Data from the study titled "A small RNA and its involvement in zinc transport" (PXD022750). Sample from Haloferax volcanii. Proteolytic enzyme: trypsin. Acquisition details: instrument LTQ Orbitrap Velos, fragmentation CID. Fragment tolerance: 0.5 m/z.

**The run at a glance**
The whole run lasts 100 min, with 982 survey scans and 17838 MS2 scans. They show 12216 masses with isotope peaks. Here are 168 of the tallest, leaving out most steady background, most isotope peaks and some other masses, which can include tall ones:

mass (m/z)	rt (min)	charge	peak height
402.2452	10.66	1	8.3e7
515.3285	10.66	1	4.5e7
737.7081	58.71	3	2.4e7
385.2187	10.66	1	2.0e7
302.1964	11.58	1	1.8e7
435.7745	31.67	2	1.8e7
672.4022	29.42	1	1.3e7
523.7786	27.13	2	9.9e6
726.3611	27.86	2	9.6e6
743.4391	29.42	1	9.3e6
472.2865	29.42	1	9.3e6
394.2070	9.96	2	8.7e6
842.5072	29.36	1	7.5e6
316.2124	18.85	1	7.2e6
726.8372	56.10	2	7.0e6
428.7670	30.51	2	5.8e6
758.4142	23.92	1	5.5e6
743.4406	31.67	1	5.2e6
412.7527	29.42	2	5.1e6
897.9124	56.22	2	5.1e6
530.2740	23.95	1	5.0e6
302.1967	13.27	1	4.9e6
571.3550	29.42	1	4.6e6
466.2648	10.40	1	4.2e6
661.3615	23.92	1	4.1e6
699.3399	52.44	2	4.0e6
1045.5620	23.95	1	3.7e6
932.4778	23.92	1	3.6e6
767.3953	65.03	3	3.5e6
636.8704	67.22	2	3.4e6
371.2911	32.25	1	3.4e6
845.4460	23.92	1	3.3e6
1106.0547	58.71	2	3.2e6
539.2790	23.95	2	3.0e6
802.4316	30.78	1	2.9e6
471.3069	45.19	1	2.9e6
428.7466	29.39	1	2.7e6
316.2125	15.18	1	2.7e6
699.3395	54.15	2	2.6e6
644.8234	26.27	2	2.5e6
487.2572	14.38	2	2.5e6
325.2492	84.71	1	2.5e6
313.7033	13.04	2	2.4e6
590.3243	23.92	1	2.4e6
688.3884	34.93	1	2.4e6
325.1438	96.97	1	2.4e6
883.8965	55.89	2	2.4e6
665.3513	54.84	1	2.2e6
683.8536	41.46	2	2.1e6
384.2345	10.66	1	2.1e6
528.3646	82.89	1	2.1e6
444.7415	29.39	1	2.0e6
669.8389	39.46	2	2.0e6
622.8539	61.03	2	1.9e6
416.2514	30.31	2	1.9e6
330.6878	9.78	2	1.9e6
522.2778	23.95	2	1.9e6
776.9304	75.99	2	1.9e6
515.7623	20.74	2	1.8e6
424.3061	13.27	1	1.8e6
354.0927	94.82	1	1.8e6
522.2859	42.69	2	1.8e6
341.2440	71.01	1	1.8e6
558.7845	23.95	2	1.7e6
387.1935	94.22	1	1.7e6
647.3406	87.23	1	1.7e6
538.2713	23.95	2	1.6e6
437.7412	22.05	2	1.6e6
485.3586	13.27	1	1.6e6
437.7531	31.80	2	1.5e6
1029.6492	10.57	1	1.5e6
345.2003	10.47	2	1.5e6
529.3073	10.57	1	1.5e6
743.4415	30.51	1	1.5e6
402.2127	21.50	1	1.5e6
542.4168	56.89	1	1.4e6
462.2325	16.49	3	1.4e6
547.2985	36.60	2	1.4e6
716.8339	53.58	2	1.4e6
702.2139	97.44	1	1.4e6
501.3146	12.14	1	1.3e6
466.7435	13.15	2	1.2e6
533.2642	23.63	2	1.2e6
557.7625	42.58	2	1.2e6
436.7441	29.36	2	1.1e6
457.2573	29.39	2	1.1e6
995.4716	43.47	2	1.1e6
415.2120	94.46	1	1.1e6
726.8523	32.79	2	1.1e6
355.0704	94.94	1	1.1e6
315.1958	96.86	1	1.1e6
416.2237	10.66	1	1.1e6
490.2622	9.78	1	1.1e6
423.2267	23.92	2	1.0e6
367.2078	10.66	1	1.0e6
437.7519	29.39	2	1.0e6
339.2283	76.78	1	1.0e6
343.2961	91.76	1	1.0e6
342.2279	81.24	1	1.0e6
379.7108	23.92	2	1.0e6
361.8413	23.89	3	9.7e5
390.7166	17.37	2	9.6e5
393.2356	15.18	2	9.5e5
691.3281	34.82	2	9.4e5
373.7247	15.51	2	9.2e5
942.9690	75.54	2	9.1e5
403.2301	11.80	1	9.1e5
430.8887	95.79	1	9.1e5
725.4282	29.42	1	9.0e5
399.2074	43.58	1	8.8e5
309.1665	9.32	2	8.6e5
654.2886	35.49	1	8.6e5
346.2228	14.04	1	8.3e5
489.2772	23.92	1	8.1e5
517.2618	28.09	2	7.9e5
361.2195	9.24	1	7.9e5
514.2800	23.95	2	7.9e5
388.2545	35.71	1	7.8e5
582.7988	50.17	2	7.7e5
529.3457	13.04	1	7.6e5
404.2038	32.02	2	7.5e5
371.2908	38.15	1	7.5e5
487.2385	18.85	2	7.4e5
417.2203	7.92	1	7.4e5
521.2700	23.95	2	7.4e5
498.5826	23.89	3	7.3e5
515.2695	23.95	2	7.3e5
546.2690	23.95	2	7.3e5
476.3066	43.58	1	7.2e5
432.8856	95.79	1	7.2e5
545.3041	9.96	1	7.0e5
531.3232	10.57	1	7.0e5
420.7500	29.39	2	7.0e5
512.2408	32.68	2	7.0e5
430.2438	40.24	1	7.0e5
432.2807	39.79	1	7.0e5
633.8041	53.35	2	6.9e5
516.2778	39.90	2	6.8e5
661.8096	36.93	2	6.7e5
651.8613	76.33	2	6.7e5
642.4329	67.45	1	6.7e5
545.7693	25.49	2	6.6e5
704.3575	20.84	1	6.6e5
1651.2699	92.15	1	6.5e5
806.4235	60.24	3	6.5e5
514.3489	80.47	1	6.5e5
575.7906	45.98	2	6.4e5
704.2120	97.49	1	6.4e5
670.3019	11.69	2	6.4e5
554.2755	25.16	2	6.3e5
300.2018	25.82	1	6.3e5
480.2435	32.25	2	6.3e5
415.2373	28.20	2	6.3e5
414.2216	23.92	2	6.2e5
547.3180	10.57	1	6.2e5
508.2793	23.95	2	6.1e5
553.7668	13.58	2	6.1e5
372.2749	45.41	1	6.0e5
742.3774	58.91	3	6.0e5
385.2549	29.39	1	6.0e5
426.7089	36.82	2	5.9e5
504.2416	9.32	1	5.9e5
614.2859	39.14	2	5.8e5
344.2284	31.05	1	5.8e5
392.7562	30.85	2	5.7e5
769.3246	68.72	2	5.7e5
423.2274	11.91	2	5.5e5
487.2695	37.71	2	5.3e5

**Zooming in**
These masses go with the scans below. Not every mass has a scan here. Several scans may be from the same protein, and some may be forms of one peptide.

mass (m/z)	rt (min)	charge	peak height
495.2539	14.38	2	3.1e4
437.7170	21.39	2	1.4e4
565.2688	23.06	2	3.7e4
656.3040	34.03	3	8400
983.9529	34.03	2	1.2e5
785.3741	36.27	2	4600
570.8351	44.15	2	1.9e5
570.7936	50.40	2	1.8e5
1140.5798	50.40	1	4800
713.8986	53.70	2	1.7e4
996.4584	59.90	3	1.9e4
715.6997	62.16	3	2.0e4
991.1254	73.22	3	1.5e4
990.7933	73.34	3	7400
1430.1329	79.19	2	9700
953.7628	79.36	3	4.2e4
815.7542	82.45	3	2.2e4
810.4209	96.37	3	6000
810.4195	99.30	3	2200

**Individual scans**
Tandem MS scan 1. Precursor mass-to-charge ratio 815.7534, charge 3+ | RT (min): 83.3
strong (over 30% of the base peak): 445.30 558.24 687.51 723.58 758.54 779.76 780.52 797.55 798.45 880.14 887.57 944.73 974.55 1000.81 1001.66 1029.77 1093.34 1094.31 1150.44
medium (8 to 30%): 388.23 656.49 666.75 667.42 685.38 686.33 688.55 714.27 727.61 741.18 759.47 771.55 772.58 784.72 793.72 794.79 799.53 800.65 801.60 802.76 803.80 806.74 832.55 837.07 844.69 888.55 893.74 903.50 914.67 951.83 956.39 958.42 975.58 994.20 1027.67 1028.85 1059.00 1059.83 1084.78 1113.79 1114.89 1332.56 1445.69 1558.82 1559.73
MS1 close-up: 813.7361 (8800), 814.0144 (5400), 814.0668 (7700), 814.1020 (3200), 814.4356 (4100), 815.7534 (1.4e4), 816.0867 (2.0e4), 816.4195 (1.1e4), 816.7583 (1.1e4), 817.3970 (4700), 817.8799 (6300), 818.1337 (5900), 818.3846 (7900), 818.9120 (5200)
Possible sequences: {"EVVEM(ox)VEAAGSDVLIEAELGQIK": "confident"}
Source protein: Fructose-bisphosphate aldolase class 2 (fba, D4GYE0)
Annotation:
| m/z | ion |
|---|---|
| 388.23 | y3+ |
| 445.30 | y4+ |
| 666.75 | b13++ |
| 685.38 | b6-H2O+ |
| 687.51 | y6+ |
| 688.55 | y6+ iso1 |
| 723.58 | b14++ |
| 727.61 | y14-H2O++ |
| 758.54 | y7+ |
| 759.47 | y7+ iso1 |
| 779.76 | b15++ |
| 832.55 | b7+ |
| 844.69 | b16++ |
| 880.14 | b17++ |
| 887.57 | y8+ |
| 888.55 | y8+ iso1 |
| 903.50 | b8+ |
| 944.73 | b18++ |
| 974.55 | b9+ |
| 975.58 | b9+ iso1 |
| 1000.81 | y9+ or b19++ |
| 1029.77 | b20++ |
| 1084.78 | b21-H2O++ |
| 1093.34 | b21++ |
| 1113.79 | y10+ |
| 1150.44 | b22++ |
| 1332.56 | b13+ |
| 1445.69 | b14+ |
| 1558.82 | b15+ |
| 1559.73 | b15+ iso1 |

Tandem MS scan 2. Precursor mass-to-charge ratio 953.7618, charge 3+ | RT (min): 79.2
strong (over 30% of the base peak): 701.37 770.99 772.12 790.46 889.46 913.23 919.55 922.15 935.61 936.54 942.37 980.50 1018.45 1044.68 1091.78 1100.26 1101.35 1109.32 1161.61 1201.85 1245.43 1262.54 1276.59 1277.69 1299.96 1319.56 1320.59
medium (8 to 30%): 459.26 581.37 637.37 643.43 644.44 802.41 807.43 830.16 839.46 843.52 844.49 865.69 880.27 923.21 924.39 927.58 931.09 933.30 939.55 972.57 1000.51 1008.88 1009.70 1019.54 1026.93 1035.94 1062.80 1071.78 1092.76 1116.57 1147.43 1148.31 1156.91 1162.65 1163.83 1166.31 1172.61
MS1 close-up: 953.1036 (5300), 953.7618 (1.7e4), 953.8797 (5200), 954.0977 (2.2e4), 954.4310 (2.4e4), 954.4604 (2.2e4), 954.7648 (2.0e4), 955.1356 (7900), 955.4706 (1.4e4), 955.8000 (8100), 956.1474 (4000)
Possible sequences: {"GVEDEIEAEEAFYTDPEQAVEFVDK": "confident"}
Source protein: Fructose-bisphosphate aldolase class 2 (fba, D4GYE0)
Annotation:
| m/z | ion |
|---|---|
| 581.37 | y10++ |
| 637.37 | y5+ |
| 643.43 | b6+ |
| 770.99 | y13++ |
| 807.43 | y7+ |
| 843.52 | b8+ |
| 844.49 | y14++ |
| 880.27 | y15++ |
| 889.46 | b16-H2O++ |
| 935.61 | y8+ |
| 972.57 | b9+ |
| 1008.88 | y17++ |
| 1026.93 | b18++ |
| 1044.68 | y18++ |
| 1062.80 | b19++ |
| 1109.32 | y19++ |
| 1161.61 | y10+ |
| 1162.65 | y10+ iso1 |
| 1172.61 | b11+ |
| 1276.59 | y11+ |
| 1277.69 | y11+ iso1 |
| 1299.96 | b23++ |
| 1319.56 | b12+ |
| 1320.59 | b12+ iso1 |

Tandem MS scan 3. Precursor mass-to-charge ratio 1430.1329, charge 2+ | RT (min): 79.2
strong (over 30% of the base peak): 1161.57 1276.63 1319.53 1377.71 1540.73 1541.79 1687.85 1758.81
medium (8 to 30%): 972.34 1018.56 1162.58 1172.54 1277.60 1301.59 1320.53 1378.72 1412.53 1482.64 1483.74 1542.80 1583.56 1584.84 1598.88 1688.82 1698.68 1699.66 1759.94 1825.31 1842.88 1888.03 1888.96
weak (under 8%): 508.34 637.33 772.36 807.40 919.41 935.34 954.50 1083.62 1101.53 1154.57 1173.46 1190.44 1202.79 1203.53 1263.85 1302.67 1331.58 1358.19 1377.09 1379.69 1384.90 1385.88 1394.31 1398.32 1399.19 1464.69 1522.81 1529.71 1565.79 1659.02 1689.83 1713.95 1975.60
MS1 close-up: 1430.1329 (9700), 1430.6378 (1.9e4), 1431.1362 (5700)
Same neutral mass as scan 2, in a different charge state and at about the same time. Shared peaks include that scan's b9+, b11+, b12+, y5+, y7+, y10+ and y11+.
Possible sequences: {"GVEDEIEAEEAFYTDPEQAVEFVDK": "confident"}
Source protein: Fructose-bisphosphate aldolase class 2 (fba, D4GYE0)
Annotation:
| m/z | ion |
|---|---|
| 508.34 | y4+ |
| 637.33 | y5+ |
| 772.36 | b7+ |
| 807.40 | y7+ |
| 954.50 | b9-H2O+ |
| 972.34 | b9+ |
| 1101.53 | b10+ |
| 1154.57 | b11-H2O+ |
| 1161.57 | y10+ |
| 1162.58 | y10+ iso1 |
| 1172.54 | b11+ |
| 1173.46 | b11+ iso1 |
| 1276.63 | y11+ |
| 1277.60 | y11+ iso1 |
| 1301.59 | b12-H2O+ |
| 1302.67 | b12-H2O+ iso1 |
| 1319.53 | b12+ |
| 1320.53 | b12+ iso1 |
| 1377.71 | y12+ |
| 1378.72 | y12+ iso1 |
| 1464.69 | b13-H2O+ |
| 1482.64 | b13+ |
| 1483.74 | b13+ iso1 |
| 1522.81 | y13-H2O+ |
| 1540.73 | y13+ |
| 1541.79 | y13+ iso1 |
| 1565.79 | b14-H2O+ |
| 1583.56 | b14+ |
| 1687.85 | y14+ |
| 1688.82 | y14+ iso1 |
| 1698.68 | b15+ |
| 1699.66 | b15+ iso1 |
| 1758.81 | y15+ |
| 1759.94 | y15+ iso1 |
| 1888.03 | y16+ |
| 1888.96 | y16+ iso1 |

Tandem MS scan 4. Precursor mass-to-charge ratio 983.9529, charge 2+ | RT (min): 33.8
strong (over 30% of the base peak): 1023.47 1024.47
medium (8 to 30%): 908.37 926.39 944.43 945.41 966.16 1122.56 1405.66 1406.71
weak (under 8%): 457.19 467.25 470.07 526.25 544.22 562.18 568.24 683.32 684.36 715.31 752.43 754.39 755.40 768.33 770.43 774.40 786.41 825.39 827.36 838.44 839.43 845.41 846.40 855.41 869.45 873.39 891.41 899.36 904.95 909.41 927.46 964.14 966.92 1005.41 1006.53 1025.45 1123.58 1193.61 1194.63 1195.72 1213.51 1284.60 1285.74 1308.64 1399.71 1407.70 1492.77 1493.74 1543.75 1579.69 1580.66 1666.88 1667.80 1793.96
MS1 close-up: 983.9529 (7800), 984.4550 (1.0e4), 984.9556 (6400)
Possible sequences: {"SAAASSSPDAVPTAADTYER": "confident"}
Source protein: Uncharacterized protein (FQA18_14325, A0A6C0USC5)
Annotation:
| m/z | ion |
|---|---|
| 467.25 | y3+ |
| 544.22 | b7-H2O+ |
| 562.18 | b7+ |
| 568.24 | y4+ |
| 683.32 | y5+ |
| 684.36 | y5+ iso1 |
| 754.39 | y6+ |
| 755.40 | y6+ iso1 |
| 825.39 | y7+ |
| 827.36 | b10-H2O+ |
| 845.41 | b10+ |
| 846.40 | b10+ iso1 |
| 904.95 | y18++ |
| 908.37 | y8-H2O+ |
| 926.39 | y8+ |
| 944.43 | b11+ |
| 945.41 | b11+ iso1 |
| 1005.41 | y9-H2O+ |
| 1023.47 | y9+ |
| 1024.47 | y9+ iso1 |
| 1122.56 | y10+ |
| 1123.58 | y10+ iso1 |
| 1193.61 | y11+ |
| 1284.60 | b15+ |
| 1308.64 | y12+ |
| 1405.66 | y13+ |
| 1406.71 | y13+ iso1 |
| 1492.77 | y14+ |
| 1493.74 | y14+ iso1 |
| 1579.69 | y15+ |
| 1580.66 | y15+ iso1 |

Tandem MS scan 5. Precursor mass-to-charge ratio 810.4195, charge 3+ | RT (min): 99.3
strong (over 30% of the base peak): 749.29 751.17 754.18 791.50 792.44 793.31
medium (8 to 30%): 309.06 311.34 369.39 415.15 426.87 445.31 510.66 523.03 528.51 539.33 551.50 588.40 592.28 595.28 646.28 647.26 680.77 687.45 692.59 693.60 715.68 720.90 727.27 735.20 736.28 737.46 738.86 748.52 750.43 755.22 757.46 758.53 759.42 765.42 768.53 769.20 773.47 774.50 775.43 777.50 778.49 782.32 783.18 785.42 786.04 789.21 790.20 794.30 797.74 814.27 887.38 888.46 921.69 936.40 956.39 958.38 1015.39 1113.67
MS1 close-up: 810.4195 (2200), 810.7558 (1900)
Relative to scan 1, the neutral mass is about 16.00 Da lighter. Recurring here: that scan's y4+, y7+ and y10+. Shifted by that mass, divided by the ion's charge: scan 1's b9+ to 958.38, b18++ to 936.40.
Possible sequences: {"EVVEMVEAAGSDVLIEAELGQIK": "probable"}
Source protein: Fructose-bisphosphate aldolase class 2 (fba, D4GYE0)
Annotation:
| m/z | ion |
|---|---|
| 445.31 | y4+ |
| 588.40 | b5+ |
| 687.45 | y6+ or b6+ |
| 758.53 | y7+ |
| 759.42 | y7+ iso1 |
| 887.38 | y8+ or b8+ |
| 921.69 | y18++ |
| 936.40 | b18++ |
| 958.38 | b9+ |
| 1015.39 | b10+ |
| 1113.67 | y10+ |

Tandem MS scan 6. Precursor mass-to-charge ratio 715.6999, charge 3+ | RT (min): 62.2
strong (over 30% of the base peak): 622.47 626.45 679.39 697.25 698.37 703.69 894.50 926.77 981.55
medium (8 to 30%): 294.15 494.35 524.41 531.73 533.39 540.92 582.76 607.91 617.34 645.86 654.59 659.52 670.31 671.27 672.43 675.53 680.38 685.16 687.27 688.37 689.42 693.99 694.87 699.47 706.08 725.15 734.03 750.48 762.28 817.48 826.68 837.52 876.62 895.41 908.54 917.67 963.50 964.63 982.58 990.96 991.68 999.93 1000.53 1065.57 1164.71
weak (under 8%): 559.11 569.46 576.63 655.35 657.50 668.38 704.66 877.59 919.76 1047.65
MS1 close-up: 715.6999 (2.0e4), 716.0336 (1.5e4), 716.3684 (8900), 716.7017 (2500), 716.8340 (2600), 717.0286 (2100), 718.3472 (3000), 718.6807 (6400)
Possible sequences: {"IADVHADLTEVSGSAGQSLFK": "confident"}
Source protein: Fructose-bisphosphate aldolase class 2 (fba, D4GYE0)
Annotation:
| m/z | ion |
|---|---|
| 294.15 | y2+ |
| 494.35 | y4+ |
| 524.41 | b10-H2O++ |
| 533.39 | b10++ |
| 540.92 | y11++ |
| 582.76 | b11++ |
| 617.34 | b12-H2O++ |
| 622.47 | y5+ |
| 626.45 | b12++ |
| 645.86 | b13-H2O++ |
| 679.39 | y6+ |
| 680.38 | y6+ iso1 |
| 689.42 | b14-H2O++ |
| 734.03 | b15++ |
| 750.48 | y7+ |
| 762.28 | b16++ |
| 817.48 | b8-H2O+ or b17-H2O++ |
| 826.68 | b17++ |
| 837.52 | y8+ |
| 894.50 | y9+ |
| 895.41 | y9+ iso1 |
| 908.54 | a9+ |
| 917.67 | b19-H2O++ |
| 926.77 | b19++ |
| 963.50 | y10-H2O+ |
| 964.63 | y10-H2O+ iso1 |
| 981.55 | y10+ |
| 982.58 | y10+ iso1 |
| 999.93 | b20++ |
| 1047.65 | b10-H2O+ |
| 1065.57 | b10+ |
| 1164.71 | b11+ |

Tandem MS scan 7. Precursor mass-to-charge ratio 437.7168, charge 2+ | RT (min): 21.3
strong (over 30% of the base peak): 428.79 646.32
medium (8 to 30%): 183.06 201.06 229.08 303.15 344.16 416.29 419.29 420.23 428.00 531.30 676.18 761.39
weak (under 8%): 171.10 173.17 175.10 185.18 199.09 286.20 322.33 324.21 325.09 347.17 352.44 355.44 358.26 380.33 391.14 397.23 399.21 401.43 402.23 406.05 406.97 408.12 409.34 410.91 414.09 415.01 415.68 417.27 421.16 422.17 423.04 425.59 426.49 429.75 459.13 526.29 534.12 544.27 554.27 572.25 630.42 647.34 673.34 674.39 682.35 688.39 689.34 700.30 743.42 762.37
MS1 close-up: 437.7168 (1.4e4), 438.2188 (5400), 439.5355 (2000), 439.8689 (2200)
Possible sequences: {"LDDDIQR": "confident"}
Source protein: Uncharacterized protein (FQA18_14325, A0A6C0USC5)
Annotation:
| m/z | ion |
|---|---|
| 175.10 | y1+ |
| 201.06 | a2+ |
| 229.08 | b2+ |
| 303.15 | y2+ |
| 344.16 | b3+ |
| 399.21 | y3-NH3+ |
| 416.29 | y3+ |
| 417.27 | y3+ iso1 |
| 428.79 | p-H2O++ |
| 459.13 | b4+ |
| 531.30 | y4+ |
| 544.27 | a5+ |
| 554.27 | b5-H2O+ |
| 572.25 | b5+ |
| 646.32 | y5+ |
| 647.34 | y5+ iso1 |
| 682.35 | b6-H2O+ |
| 700.30 | b6+ |
| 743.42 | y6-H2O+ |
| 761.39 | y6+ |
| 762.37 | y6+ iso1 |

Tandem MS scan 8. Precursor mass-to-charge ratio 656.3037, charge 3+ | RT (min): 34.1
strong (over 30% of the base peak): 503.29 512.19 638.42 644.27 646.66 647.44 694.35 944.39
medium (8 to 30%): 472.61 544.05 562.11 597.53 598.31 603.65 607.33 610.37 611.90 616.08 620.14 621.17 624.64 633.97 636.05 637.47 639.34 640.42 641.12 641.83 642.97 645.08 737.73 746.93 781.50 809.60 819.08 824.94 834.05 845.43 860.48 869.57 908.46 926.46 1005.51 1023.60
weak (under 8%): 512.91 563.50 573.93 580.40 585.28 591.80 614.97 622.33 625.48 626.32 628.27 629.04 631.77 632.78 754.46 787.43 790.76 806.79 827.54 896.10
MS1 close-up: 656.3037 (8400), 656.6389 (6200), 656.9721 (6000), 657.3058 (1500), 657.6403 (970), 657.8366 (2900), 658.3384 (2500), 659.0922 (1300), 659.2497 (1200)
The same neutral mass as scan 4, in a different charge state and at about the same time. Shared peaks include that scan's b10+, b11+, y6+, y8+ and y9+.
Possible sequences: {"SAAASSSPDAVPTAADTYER": "confident"}
Source protein: Uncharacterized protein (FQA18_14325, A0A6C0USC5)
Annotation:
| m/z | ion |
|---|---|
| 512.19 | b12-H2O++ or y9++ |
| 562.11 | y10++ or b7+ |
| 597.53 | y11++ |
| 607.33 | b14++ |
| 642.97 | b15++ |
| 746.93 | y14++ |
| 754.46 | y6+ |
| 834.05 | y16++ |
| 845.43 | b10+ |
| 869.57 | y17++ |
| 908.46 | y8-H2O+ |
| 926.46 | y8+ |
| 944.39 | b11+ |
| 1005.51 | y9-H2O+ |
| 1023.60 | y9+ |

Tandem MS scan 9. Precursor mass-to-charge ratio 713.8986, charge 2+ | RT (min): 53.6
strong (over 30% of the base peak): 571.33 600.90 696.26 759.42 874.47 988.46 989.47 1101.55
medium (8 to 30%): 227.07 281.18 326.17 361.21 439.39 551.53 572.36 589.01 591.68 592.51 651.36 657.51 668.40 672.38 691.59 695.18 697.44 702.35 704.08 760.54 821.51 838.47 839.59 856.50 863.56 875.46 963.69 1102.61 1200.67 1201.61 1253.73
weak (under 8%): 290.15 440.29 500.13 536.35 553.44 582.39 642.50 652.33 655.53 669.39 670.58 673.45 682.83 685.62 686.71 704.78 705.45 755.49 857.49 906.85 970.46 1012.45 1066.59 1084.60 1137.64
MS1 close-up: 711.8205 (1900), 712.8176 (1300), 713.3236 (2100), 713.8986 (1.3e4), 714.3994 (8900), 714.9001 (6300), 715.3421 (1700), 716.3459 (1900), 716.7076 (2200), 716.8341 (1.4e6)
Possible sequences: {"LLVLNDSTPLADR": "confident"}
Source protein: Uncharacterized protein (FQA18_14325, A0A6C0USC5)
Annotation:
| m/z | ion |
|---|---|
| 227.07 | b2+ |
| 290.15 | y2+ |
| 326.17 | b3+ |
| 361.21 | y3+ |
| 439.39 | b4+ |
| 536.35 | b5-NH3+ |
| 551.53 | y10++ |
| 553.44 | b5+ |
| 571.33 | y5+ |
| 572.36 | y5+ iso1 |
| 600.90 | y11++ |
| 651.36 | b6-NH3+ |
| 652.33 | b6-NH3+ iso1 |
| 657.51 | y12++ |
| 668.40 | b6+ |
| 669.39 | b6+ iso1 |
| 672.38 | y6+ |
| 673.45 | y6+ iso1 |
| 755.49 | b7+ |
| 759.42 | y7+ |
| 760.54 | y7+ iso1 |
| 838.47 | b8-H2O+ |
| 856.50 | b8+ |
| 874.47 | y8+ |
| 875.46 | y8+ iso1 |
| 970.46 | y9-H2O+ |
| 988.46 | y9+ |
| 989.47 | y9+ iso1 |
| 1066.59 | b10+ |
| 1084.60 | y10-NH3+ |
| 1101.55 | y10+ |
| 1102.61 | y10+ iso1 |
| 1137.64 | b11+ |
| 1200.67 | y11+ |
| 1201.61 | y11+ iso1 |

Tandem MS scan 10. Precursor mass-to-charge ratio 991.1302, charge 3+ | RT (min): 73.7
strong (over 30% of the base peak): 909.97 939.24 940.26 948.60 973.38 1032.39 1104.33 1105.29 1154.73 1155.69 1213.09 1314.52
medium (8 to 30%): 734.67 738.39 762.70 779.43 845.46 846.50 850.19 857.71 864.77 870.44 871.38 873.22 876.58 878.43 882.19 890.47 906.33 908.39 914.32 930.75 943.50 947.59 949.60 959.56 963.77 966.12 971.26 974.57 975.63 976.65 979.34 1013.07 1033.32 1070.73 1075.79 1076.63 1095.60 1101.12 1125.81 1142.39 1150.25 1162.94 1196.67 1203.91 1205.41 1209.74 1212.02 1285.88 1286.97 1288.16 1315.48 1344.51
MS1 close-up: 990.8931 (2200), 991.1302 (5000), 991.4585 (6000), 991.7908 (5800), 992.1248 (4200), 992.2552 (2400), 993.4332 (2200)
Possible sequences: {"DEVGFDTGSGEPQENFVADMSIEQLKK selected as M+1": "probable"}
Source protein: Large ribosomal subunit protein uL11 (rpl11, P41200)
Annotation:
| m/z | ion |
|---|---|
| 845.46 | y7+ |
| 890.47 | y15++ or b9-H2O+ |
| 908.39 | b9+ |
| 939.24 | y16++ |
| 976.65 | y8+ |
| 1032.39 | y18++ |
| 1075.79 | y19++ |
| 1104.33 | y20++ |
| 1154.73 | y21++ |
| 1212.02 | y22++ |
| 1285.88 | y23++ |
| 1314.52 | y24++ |

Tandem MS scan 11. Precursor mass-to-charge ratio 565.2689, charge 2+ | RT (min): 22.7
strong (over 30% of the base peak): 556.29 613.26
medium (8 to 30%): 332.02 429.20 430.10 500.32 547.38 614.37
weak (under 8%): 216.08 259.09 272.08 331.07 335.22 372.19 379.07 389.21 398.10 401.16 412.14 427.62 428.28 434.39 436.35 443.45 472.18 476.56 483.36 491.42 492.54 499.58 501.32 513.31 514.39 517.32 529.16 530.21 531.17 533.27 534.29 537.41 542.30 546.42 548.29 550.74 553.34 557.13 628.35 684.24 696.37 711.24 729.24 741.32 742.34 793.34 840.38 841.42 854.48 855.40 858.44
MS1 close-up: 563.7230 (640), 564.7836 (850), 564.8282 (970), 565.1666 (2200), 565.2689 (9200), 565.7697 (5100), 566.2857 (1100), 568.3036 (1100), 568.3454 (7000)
Possible sequences: {"QM(ox)LGAPDEPR": "confident"}
Source protein: Uncharacterized protein (FQA18_14325, A0A6C0USC5)
Annotation:
| m/z | ion |
|---|---|
| 272.08 | y2+ |
| 401.16 | y3+ |
| 427.62 | y8++ |
| 429.20 | b4-NH3+ |
| 500.32 | b5-NH3+ |
| 556.29 | p-H2O++ |
| 613.26 | y5+ |
| 684.24 | y6+ |
| 741.32 | y7+ |
| 742.34 | y7+ iso1 |
| 840.38 | b8-H2O+ |
| 841.42 | b8-H2O+ iso1 |
| 854.48 | y8+ |
| 855.40 | y8+ iso1 |
| 858.44 | b8+ |

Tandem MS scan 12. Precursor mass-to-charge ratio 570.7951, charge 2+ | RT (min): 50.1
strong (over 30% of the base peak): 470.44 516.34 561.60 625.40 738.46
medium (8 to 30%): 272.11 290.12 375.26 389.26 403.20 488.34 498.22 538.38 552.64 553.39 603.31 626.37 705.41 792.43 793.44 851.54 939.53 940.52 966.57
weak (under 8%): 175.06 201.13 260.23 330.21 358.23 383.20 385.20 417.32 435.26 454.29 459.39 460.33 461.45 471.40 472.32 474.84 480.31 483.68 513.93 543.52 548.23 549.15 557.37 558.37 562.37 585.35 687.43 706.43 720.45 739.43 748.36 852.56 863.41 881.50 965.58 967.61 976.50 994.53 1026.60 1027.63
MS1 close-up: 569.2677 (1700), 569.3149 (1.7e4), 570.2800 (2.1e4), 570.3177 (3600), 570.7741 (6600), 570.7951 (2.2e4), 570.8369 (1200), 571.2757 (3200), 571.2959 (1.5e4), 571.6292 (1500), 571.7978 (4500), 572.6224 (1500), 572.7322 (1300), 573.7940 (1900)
Possible sequences: {"SSDLLSYDLK": "confident"}
Source protein: Large ribosomal subunit protein uL11 (rpl11, P41200)
Annotation:
| m/z | ion |
|---|---|
| 175.06 | b2+ |
| 260.23 | y2+ |
| 272.11 | b3-H2O+ |
| 290.12 | b3+ |
| 358.23 | y3-NH3+ |
| 375.26 | y3+ |
| 385.20 | b4-H2O+ |
| 403.20 | b4+ |
| 488.34 | a5+ |
| 498.22 | b5-H2O+ |
| 516.34 | b5+ |
| 538.38 | y4+ |
| 561.60 | p-H2O++ |
| 585.35 | b6-H2O+ |
| 603.31 | b6+ |
| 625.40 | y5+ |
| 626.37 | y5+ iso1 |
| 720.45 | y6-H2O+ |
| 738.46 | y6+ |
| 739.43 | y6+ iso1 |
| 748.36 | b7-H2O+ |
| 851.54 | y7+ |
| 852.56 | y7+ iso1 |
| 863.41 | b8-H2O+ |
| 881.50 | b8+ |
| 966.57 | y8+ |
| 967.61 | y8+ iso1 |
| 976.50 | b9-H2O+ |
| 994.53 | b9+ |

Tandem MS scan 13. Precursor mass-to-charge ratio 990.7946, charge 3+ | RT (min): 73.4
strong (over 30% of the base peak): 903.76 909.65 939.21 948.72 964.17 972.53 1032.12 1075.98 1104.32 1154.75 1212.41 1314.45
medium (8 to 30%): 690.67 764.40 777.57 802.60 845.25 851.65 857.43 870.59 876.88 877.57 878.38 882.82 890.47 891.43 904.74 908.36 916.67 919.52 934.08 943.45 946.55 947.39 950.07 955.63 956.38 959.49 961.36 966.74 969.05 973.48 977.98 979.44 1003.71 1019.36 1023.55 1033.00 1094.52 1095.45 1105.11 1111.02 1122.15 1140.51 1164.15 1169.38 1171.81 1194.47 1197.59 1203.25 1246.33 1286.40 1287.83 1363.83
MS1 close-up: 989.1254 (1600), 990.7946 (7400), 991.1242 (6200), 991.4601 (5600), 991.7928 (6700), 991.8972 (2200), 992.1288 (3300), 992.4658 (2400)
Possible sequences: {"DEVGFDTGSGEPQENFVADMSIEQLKK": "probable"}
Source protein: Large ribosomal subunit protein uL11 (rpl11, P41200)
Annotation:
| m/z | ion |
|---|---|
| 764.40 | b7+ |
| 890.47 | y15++ or b9-H2O+ |
| 908.36 | b9+ |
| 909.65 | y25+++ |
| 939.21 | y16++ |
| 1003.71 | y17++ |
| 1032.12 | y18++ |
| 1075.98 | y19++ |
| 1094.52 | b11+ |
| 1095.45 | b11+ iso1 |
| 1104.32 | y20++ |
| 1154.75 | y21++ |
| 1212.41 | y22++ |
| 1314.45 | y24++ |
| 1363.83 | y25++ |

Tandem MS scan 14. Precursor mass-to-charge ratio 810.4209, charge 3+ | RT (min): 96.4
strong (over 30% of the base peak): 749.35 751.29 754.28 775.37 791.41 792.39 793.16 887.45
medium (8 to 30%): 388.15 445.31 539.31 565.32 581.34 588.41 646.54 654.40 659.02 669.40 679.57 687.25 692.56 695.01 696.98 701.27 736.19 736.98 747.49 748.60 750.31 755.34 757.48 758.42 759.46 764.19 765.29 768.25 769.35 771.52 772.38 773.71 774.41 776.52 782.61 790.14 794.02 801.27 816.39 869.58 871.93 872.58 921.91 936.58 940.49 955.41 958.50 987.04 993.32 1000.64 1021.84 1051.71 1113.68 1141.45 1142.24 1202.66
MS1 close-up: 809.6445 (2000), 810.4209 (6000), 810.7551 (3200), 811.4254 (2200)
Same precursor as scan 5, but 3 min earlier. Recurring here: scan 5's b5+, b9+, b18++, y4+, y7+ and y10+.
Possible sequences: {"EVVEMVEAAGSDVLIEAELGQIK": "confident"}
Source protein: Fructose-bisphosphate aldolase class 2 (fba, D4GYE0)
Annotation:
| m/z | ion |
|---|---|
| 388.15 | y3+ |
| 445.31 | y4+ |
| 588.41 | b5+ |
| 659.02 | b13++ |
| 669.40 | y6-H2O+ or b6-H2O+ |
| 687.25 | b6+ or y6+ |
| 758.42 | y7+ |
| 759.46 | y7+ iso1 |
| 816.39 | b7+ |
| 871.93 | y17++ or b17++ |
| 887.45 | y8+ or b8+ |
| 936.58 | b18++ |
| 940.49 | b9-H2O+ |
| 958.50 | b9+ |
| 987.04 | y19++ |
| 993.32 | b19++ |
| 1000.64 | y9+ |
| 1051.71 | y20++ |
| 1113.68 | y10+ |

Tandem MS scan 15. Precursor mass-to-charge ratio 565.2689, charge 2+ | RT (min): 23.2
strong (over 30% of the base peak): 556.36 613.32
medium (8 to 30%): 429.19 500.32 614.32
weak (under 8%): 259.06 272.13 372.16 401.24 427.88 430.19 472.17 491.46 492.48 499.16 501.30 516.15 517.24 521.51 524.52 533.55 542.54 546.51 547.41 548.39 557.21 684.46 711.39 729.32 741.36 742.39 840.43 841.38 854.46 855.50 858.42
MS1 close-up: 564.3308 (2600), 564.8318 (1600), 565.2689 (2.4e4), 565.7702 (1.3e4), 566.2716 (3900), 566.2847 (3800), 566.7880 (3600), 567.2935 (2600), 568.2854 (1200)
Same precursor as scan 11 and at about the same time. Shared peaks include that scan's b8+, y2+, y3+, y5+, y6+, y7+, y8+ and y8++.
Possible sequences: {"QM(ox)LGAPDEPR": "confident"}
Source protein: Uncharacterized protein (FQA18_14325, A0A6C0USC5)
Annotation:
| m/z | ion |
|---|---|
| 272.13 | y2+ |
| 372.16 | b3-NH3+ |
| 401.24 | y3+ |
| 427.88 | y8++ |
| 429.19 | b4-NH3+ |
| 430.19 | b4-NH3+ iso1 |
| 500.32 | b5-NH3+ |
| 517.24 | b5+ |
| 556.36 | p-H2O++ |
| 613.32 | y5+ |
| 614.32 | b6+ |
| 684.46 | y6+ |
| 729.32 | b7+ |
| 741.36 | y7+ |
| 742.39 | y7+ iso1 |
| 854.46 | y8+ |
| 855.50 | y8+ iso1 |
| 858.42 | b8+ |

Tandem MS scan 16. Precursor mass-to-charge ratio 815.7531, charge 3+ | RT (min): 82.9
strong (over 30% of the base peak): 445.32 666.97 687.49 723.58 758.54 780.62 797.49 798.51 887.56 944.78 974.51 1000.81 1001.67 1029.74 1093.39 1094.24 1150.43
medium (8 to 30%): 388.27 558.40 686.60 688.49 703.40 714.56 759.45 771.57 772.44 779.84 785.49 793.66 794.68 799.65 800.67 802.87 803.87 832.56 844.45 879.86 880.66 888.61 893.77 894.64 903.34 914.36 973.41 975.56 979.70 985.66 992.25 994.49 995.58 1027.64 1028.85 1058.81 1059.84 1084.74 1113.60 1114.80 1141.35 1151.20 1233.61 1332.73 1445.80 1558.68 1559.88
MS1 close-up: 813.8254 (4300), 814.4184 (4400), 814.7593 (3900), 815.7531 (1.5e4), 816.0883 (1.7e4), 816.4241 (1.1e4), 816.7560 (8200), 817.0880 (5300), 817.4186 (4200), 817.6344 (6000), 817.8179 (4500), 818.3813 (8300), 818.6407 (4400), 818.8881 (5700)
Same precursor as scan 1 and at about the same time. The peaks in common include scan 1's b21++, b22++, y3+, y4+, y6+, y7+, y8+ and y10+.
Possible sequences: {"EVVEM(ox)VEAAGSDVLIEAELGQIK": "confident"}
Source protein: Fructose-bisphosphate aldolase class 2 (fba, D4GYE0)
Annotation:
| m/z | ion |
|---|---|
| 388.27 | y3+ |
| 445.32 | y4+ |
| 558.40 | y5+ |
| 666.97 | b13++ |
| 687.49 | y6+ |
| 688.49 | y6+ iso1 |
| 703.40 | b6+ |
| 714.56 | b14-H2O++ |
| 723.58 | b14++ |
| 758.54 | y7+ |
| 759.45 | y7+ iso1 |
| 779.84 | b15++ |
| 832.56 | b7+ |
| 844.45 | b16++ |
| 879.86 | b17++ |
| 887.56 | y8+ |
| 888.61 | y8+ iso1 |
| 903.34 | b8+ |
| 944.78 | b18++ |
| 974.51 | b9+ |
| 975.56 | b9+ iso1 |
| 992.25 | b19-H2O++ |
| 1000.81 | y9+ or b19++ |
| 1029.74 | b20++ |
| 1084.74 | b21-H2O++ |
| 1093.39 | b21++ |
| 1113.60 | y10+ |
| 1114.80 | y10+ iso1 |
| 1141.35 | b22-H2O++ |
| 1150.43 | b22++ |
| 1233.61 | b12+ |
| 1332.73 | b13+ |
| 1445.80 | b14+ |
| 1558.68 | b15+ |
| 1559.88 | b15+ iso1 |

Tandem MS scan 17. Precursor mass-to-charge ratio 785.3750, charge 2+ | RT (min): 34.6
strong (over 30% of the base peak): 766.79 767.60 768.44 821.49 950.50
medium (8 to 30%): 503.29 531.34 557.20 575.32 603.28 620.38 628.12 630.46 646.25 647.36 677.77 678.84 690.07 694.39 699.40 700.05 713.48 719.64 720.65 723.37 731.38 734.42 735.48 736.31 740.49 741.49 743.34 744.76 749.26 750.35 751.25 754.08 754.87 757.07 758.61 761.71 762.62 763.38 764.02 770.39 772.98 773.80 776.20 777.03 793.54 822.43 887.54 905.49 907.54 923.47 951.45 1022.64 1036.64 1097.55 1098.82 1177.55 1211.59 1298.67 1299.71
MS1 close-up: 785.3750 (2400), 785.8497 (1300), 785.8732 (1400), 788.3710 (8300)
Possible sequences: {"ATVSNFESSSGGADLK": "confident"}
Source protein: CARDB domain-containing protein (JK351_08995, A0A8T5C3J5)
Annotation:
| m/z | ion |
|---|---|
| 503.29 | y5+ |
| 603.28 | b6-NH3+ |
| 620.38 | b6+ |
| 647.36 | y7+ |
| 699.40 | y14++ |
| 731.38 | b7-H2O+ |
| 734.42 | y8+ |
| 735.48 | y8+ iso1 |
| 749.26 | b7+ |
| 821.49 | y9+ |
| 822.43 | y9+ iso1 |
| 905.49 | b9-H2O+ |
| 923.47 | b9+ |
| 950.50 | y10+ |
| 951.45 | y10+ iso1 |
| 1097.55 | y11+ |
| 1177.55 | b13-H2O+ |
| 1211.59 | y12+ |
| 1298.67 | y13+ |
| 1299.71 | y13+ iso1 |

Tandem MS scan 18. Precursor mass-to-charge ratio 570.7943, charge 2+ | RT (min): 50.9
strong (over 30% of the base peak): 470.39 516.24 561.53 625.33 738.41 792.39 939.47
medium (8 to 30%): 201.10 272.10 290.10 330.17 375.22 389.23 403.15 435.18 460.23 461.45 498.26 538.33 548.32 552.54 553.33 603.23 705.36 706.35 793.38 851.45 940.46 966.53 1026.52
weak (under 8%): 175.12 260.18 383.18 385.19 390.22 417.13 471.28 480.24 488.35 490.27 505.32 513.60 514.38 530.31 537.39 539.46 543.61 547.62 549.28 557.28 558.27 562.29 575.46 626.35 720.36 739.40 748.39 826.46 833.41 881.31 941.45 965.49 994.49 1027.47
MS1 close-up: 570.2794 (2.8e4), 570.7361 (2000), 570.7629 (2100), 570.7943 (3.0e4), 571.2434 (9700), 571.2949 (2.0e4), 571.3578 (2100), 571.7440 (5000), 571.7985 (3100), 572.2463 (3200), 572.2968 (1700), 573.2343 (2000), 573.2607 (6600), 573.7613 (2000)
Same precursor as scan 12. Recurring here: that scan's b9+, y2+, y3+, y4+, y5+, y6+, y7+ and y8+.
Possible sequences: {"SSDLLSYDLK": "confident"}
Source protein: Large ribosomal subunit protein uL11 (rpl11, P41200)
Annotation:
| m/z | ion |
|---|---|
| 175.12 | b2+ |
| 260.18 | y2+ |
| 272.10 | b3-H2O+ |
| 290.10 | b3+ |
| 375.22 | y3+ |
| 385.19 | b4-H2O+ |
| 403.15 | b4+ |
| 488.35 | a5+ |
| 498.26 | b5-H2O+ |
| 516.24 | b5+ |
| 538.33 | y4+ |
| 539.46 | y4+ iso1 |
| 561.53 | p-H2O++ |
| 603.23 | b6+ |
| 625.33 | y5+ |
| 626.35 | y5+ iso1 |
| 720.36 | y6-H2O+ |
| 738.41 | y6+ |
| 739.40 | y6+ iso1 |
| 748.39 | b7-H2O+ |
| 833.41 | y7-H2O+ |
| 851.45 | y7+ |
| 881.31 | b8+ |
| 966.53 | y8+ |
| 994.49 | b9+ |

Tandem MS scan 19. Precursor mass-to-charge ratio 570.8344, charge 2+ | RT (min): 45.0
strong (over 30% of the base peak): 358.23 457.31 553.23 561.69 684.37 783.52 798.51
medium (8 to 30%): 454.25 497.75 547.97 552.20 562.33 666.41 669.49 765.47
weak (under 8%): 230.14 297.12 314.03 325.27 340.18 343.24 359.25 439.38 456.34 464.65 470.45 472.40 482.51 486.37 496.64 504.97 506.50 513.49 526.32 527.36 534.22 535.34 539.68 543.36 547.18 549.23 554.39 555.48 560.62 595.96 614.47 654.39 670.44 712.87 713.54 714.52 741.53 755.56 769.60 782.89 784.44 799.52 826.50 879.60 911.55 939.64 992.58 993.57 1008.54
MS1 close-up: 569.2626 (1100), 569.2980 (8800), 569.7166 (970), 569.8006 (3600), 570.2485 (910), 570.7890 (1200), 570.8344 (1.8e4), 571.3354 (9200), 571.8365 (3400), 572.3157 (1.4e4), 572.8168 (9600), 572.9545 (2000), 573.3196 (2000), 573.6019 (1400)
Possible sequences: {"AGTIEVLVPGGK": "confident"}
Source protein: Large ribosomal subunit protein uL11 (rpl11, P41200)
Annotation:
| m/z | ion |
|---|---|
| 230.14 | b3+ |
| 325.27 | b4-H2O+ |
| 343.24 | b4+ |
| 358.23 | y4+ |
| 359.25 | y4+ iso1 |
| 439.38 | y5-H2O+ |
| 454.25 | b5-H2O+ |
| 456.34 | y9++ |
| 457.31 | y5+ |
| 472.40 | b5+ |
| 497.75 | y10-H2O++ |
| 543.36 | a6+ |
| 561.69 | p-H2O++ |
| 666.41 | b7-H2O+ |
| 669.49 | y7+ |
| 670.44 | y7+ iso1 |
| 684.37 | b7+ |
| 765.47 | b8-H2O+ |
| 783.52 | b8+ |
| 784.44 | b8+ iso1 |
| 798.51 | y8+ |
| 799.52 | y8+ iso1 |
| 911.55 | y9+ |

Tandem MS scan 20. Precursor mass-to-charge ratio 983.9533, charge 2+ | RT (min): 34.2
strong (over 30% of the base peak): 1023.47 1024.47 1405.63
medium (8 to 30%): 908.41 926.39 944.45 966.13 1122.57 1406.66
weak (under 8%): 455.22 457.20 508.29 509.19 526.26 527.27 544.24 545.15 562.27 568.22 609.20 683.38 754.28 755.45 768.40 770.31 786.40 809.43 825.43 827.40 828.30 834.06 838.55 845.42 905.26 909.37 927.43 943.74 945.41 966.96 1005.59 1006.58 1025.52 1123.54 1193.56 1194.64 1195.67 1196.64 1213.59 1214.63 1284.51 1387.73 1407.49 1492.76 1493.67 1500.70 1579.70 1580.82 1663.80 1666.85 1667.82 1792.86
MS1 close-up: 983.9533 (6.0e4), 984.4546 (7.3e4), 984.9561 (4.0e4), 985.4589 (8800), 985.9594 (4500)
The same precursor as scan 4 and at about the same time. Shared peaks include scan 4's y7+, y8+, y9+, y10+, y11+, y13+, y14+ and y15+.
Possible sequences: {"SAAASSSPDAVPTAADTYER": "confident"}
Source protein: Uncharacterized protein (FQA18_14325, A0A6C0USC5)
Annotation:
| m/z | ion |
|---|---|
| 544.24 | b7-H2O+ |
| 545.15 | b7-H2O+ iso1 |
| 568.22 | y4+ |
| 683.38 | y5+ |
| 754.28 | y6+ |
| 755.45 | y6+ iso1 |
| 825.43 | y7+ |
| 827.40 | b10-H2O+ |
| 828.30 | b10-H2O+ iso1 |
| 908.41 | y8-H2O+ |
| 926.39 | y8+ |
| 944.45 | b11+ |
| 945.41 | b11+ iso1 |
| 1005.59 | y9-H2O+ |
| 1006.58 | y9-H2O+ iso1 |
| 1023.47 | y9+ |
| 1024.47 | y9+ iso1 |
| 1122.57 | y10+ |
| 1123.54 | y10+ iso1 |
| 1193.56 | y11+ |
| 1194.64 | y11+ iso1 |
| 1213.59 | b14+ |
| 1284.51 | b15+ |
| 1405.63 | y13+ |
| 1406.66 | y13+ iso1 |
| 1492.76 | y14+ |
| 1493.67 | y14+ iso1 |
| 1500.70 | b17+ |
| 1579.70 | y15+ |
| 1580.82 | y15+ iso1 |

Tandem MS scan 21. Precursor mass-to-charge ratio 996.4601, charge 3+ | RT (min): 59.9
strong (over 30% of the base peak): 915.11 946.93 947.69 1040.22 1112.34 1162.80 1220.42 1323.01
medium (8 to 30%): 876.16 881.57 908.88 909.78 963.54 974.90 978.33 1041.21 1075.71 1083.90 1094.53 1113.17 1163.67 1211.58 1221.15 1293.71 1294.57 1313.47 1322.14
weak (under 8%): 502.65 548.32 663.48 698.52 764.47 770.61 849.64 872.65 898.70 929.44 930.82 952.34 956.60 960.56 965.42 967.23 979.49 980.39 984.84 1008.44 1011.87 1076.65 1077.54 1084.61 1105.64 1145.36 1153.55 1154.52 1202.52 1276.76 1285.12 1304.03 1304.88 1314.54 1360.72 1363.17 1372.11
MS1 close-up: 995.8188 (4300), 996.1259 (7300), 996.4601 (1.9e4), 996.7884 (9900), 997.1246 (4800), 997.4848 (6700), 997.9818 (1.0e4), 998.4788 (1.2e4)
Possible sequences: {"DEVGFDTGSGEPQENFVADM(ox)SIEQLKK selected as M+1": "likely", "DEVGFDTGSGEPQEN(deam)FVADM(ox)SIEQLKK": "unlikely"}
The extra dalton could be deamidation or an isotope peak.
Source protein: Large ribosomal subunit protein uL11 (rpl11, P41200)
Annotation (top candidate):
| m/z | ion |
|---|---|
| 548.32 | b5+ |
| 764.47 | b7+ |
| 898.70 | y15++ |
| 915.11 | y25+++ |
| 946.93 | y16++ |
| 965.42 | b10+ |
| 1040.22 | y18++ |
| 1083.90 | y19++ |
| 1094.53 | b11+ |
| 1112.34 | y20++ |
| 1162.80 | y21++ |
| 1220.42 | y22++ |
| 1293.71 | y23++ |
| 1322.14 | y24++ |

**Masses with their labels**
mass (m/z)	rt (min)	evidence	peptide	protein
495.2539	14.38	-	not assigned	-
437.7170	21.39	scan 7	LDDDIQR	Uncharacterized protein (A0A6C0USC5)
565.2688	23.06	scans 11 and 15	QM(ox)LGAPDEPR	Uncharacterized protein (A0A6C0USC5)
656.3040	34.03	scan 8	SAAASSSPDAVPTAADTYER	Uncharacterized protein (A0A6C0USC5)
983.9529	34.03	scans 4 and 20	SAAASSSPDAVPTAADTYER	Uncharacterized protein (A0A6C0USC5)
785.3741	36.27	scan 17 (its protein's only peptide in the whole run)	ATVSNFESSSGGADLK	CARDB domain-containing protein (A0A8T5C3J5) (rests on one peptide)
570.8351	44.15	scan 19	AGTIEVLVPGGK	rpl11
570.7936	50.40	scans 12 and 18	SSDLLSYDLK	rpl11
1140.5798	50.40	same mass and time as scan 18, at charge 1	SSDLLSYDLK	rpl11
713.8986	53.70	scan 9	LLVLNDSTPLADR	Uncharacterized protein (A0A6C0USC5)
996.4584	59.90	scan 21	DEVGFDTGSGEPQENFVADM(ox)SIEQLKK selected as M+1 (uncertain)	rpl11
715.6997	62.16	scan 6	IADVHADLTEVSGSAGQSLFK	fba
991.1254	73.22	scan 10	DEVGFDTGSGEPQENFVADMSIEQLKK selected as M+1	rpl11
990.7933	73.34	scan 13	DEVGFDTGSGEPQENFVADMSIEQLKK	rpl11
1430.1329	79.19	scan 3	GVEDEIEAEEAFYTDPEQAVEFVDK	fba
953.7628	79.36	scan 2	GVEDEIEAEEAFYTDPEQAVEFVDK	fba
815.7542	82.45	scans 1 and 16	EVVEM(ox)VEAAGSDVLIEAELGQIK	fba
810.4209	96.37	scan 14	EVVEMVEAAGSDVLIEAELGQIK	fba
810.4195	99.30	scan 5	EVVEMVEAAGSDVLIEAELGQIK	fba

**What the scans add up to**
- Scans 1, 2, 3, 5, 6, 14 and 16: 3 peptides of Fructose-bisphosphate aldolase class 2 (fba, D4GYE0). These scans cover residues 130-177 and 310-330 of its 330 residues.
- Scans 4, 7, 8, 9, 11, 15 and 20: 4 peptides of Uncharacterized protein (FQA18_14325, A0A6C0USC5). These scans cover residues 49-58, 61-80 and 96-115 of its 237 residues.
- Scans 10, 12, 13, 18, 19 and 21: 3 peptides of Large ribosomal subunit protein uL11 (rpl11, P41200). These scans cover residues 2-13, 77-103 and 109-118 of its 159 residues.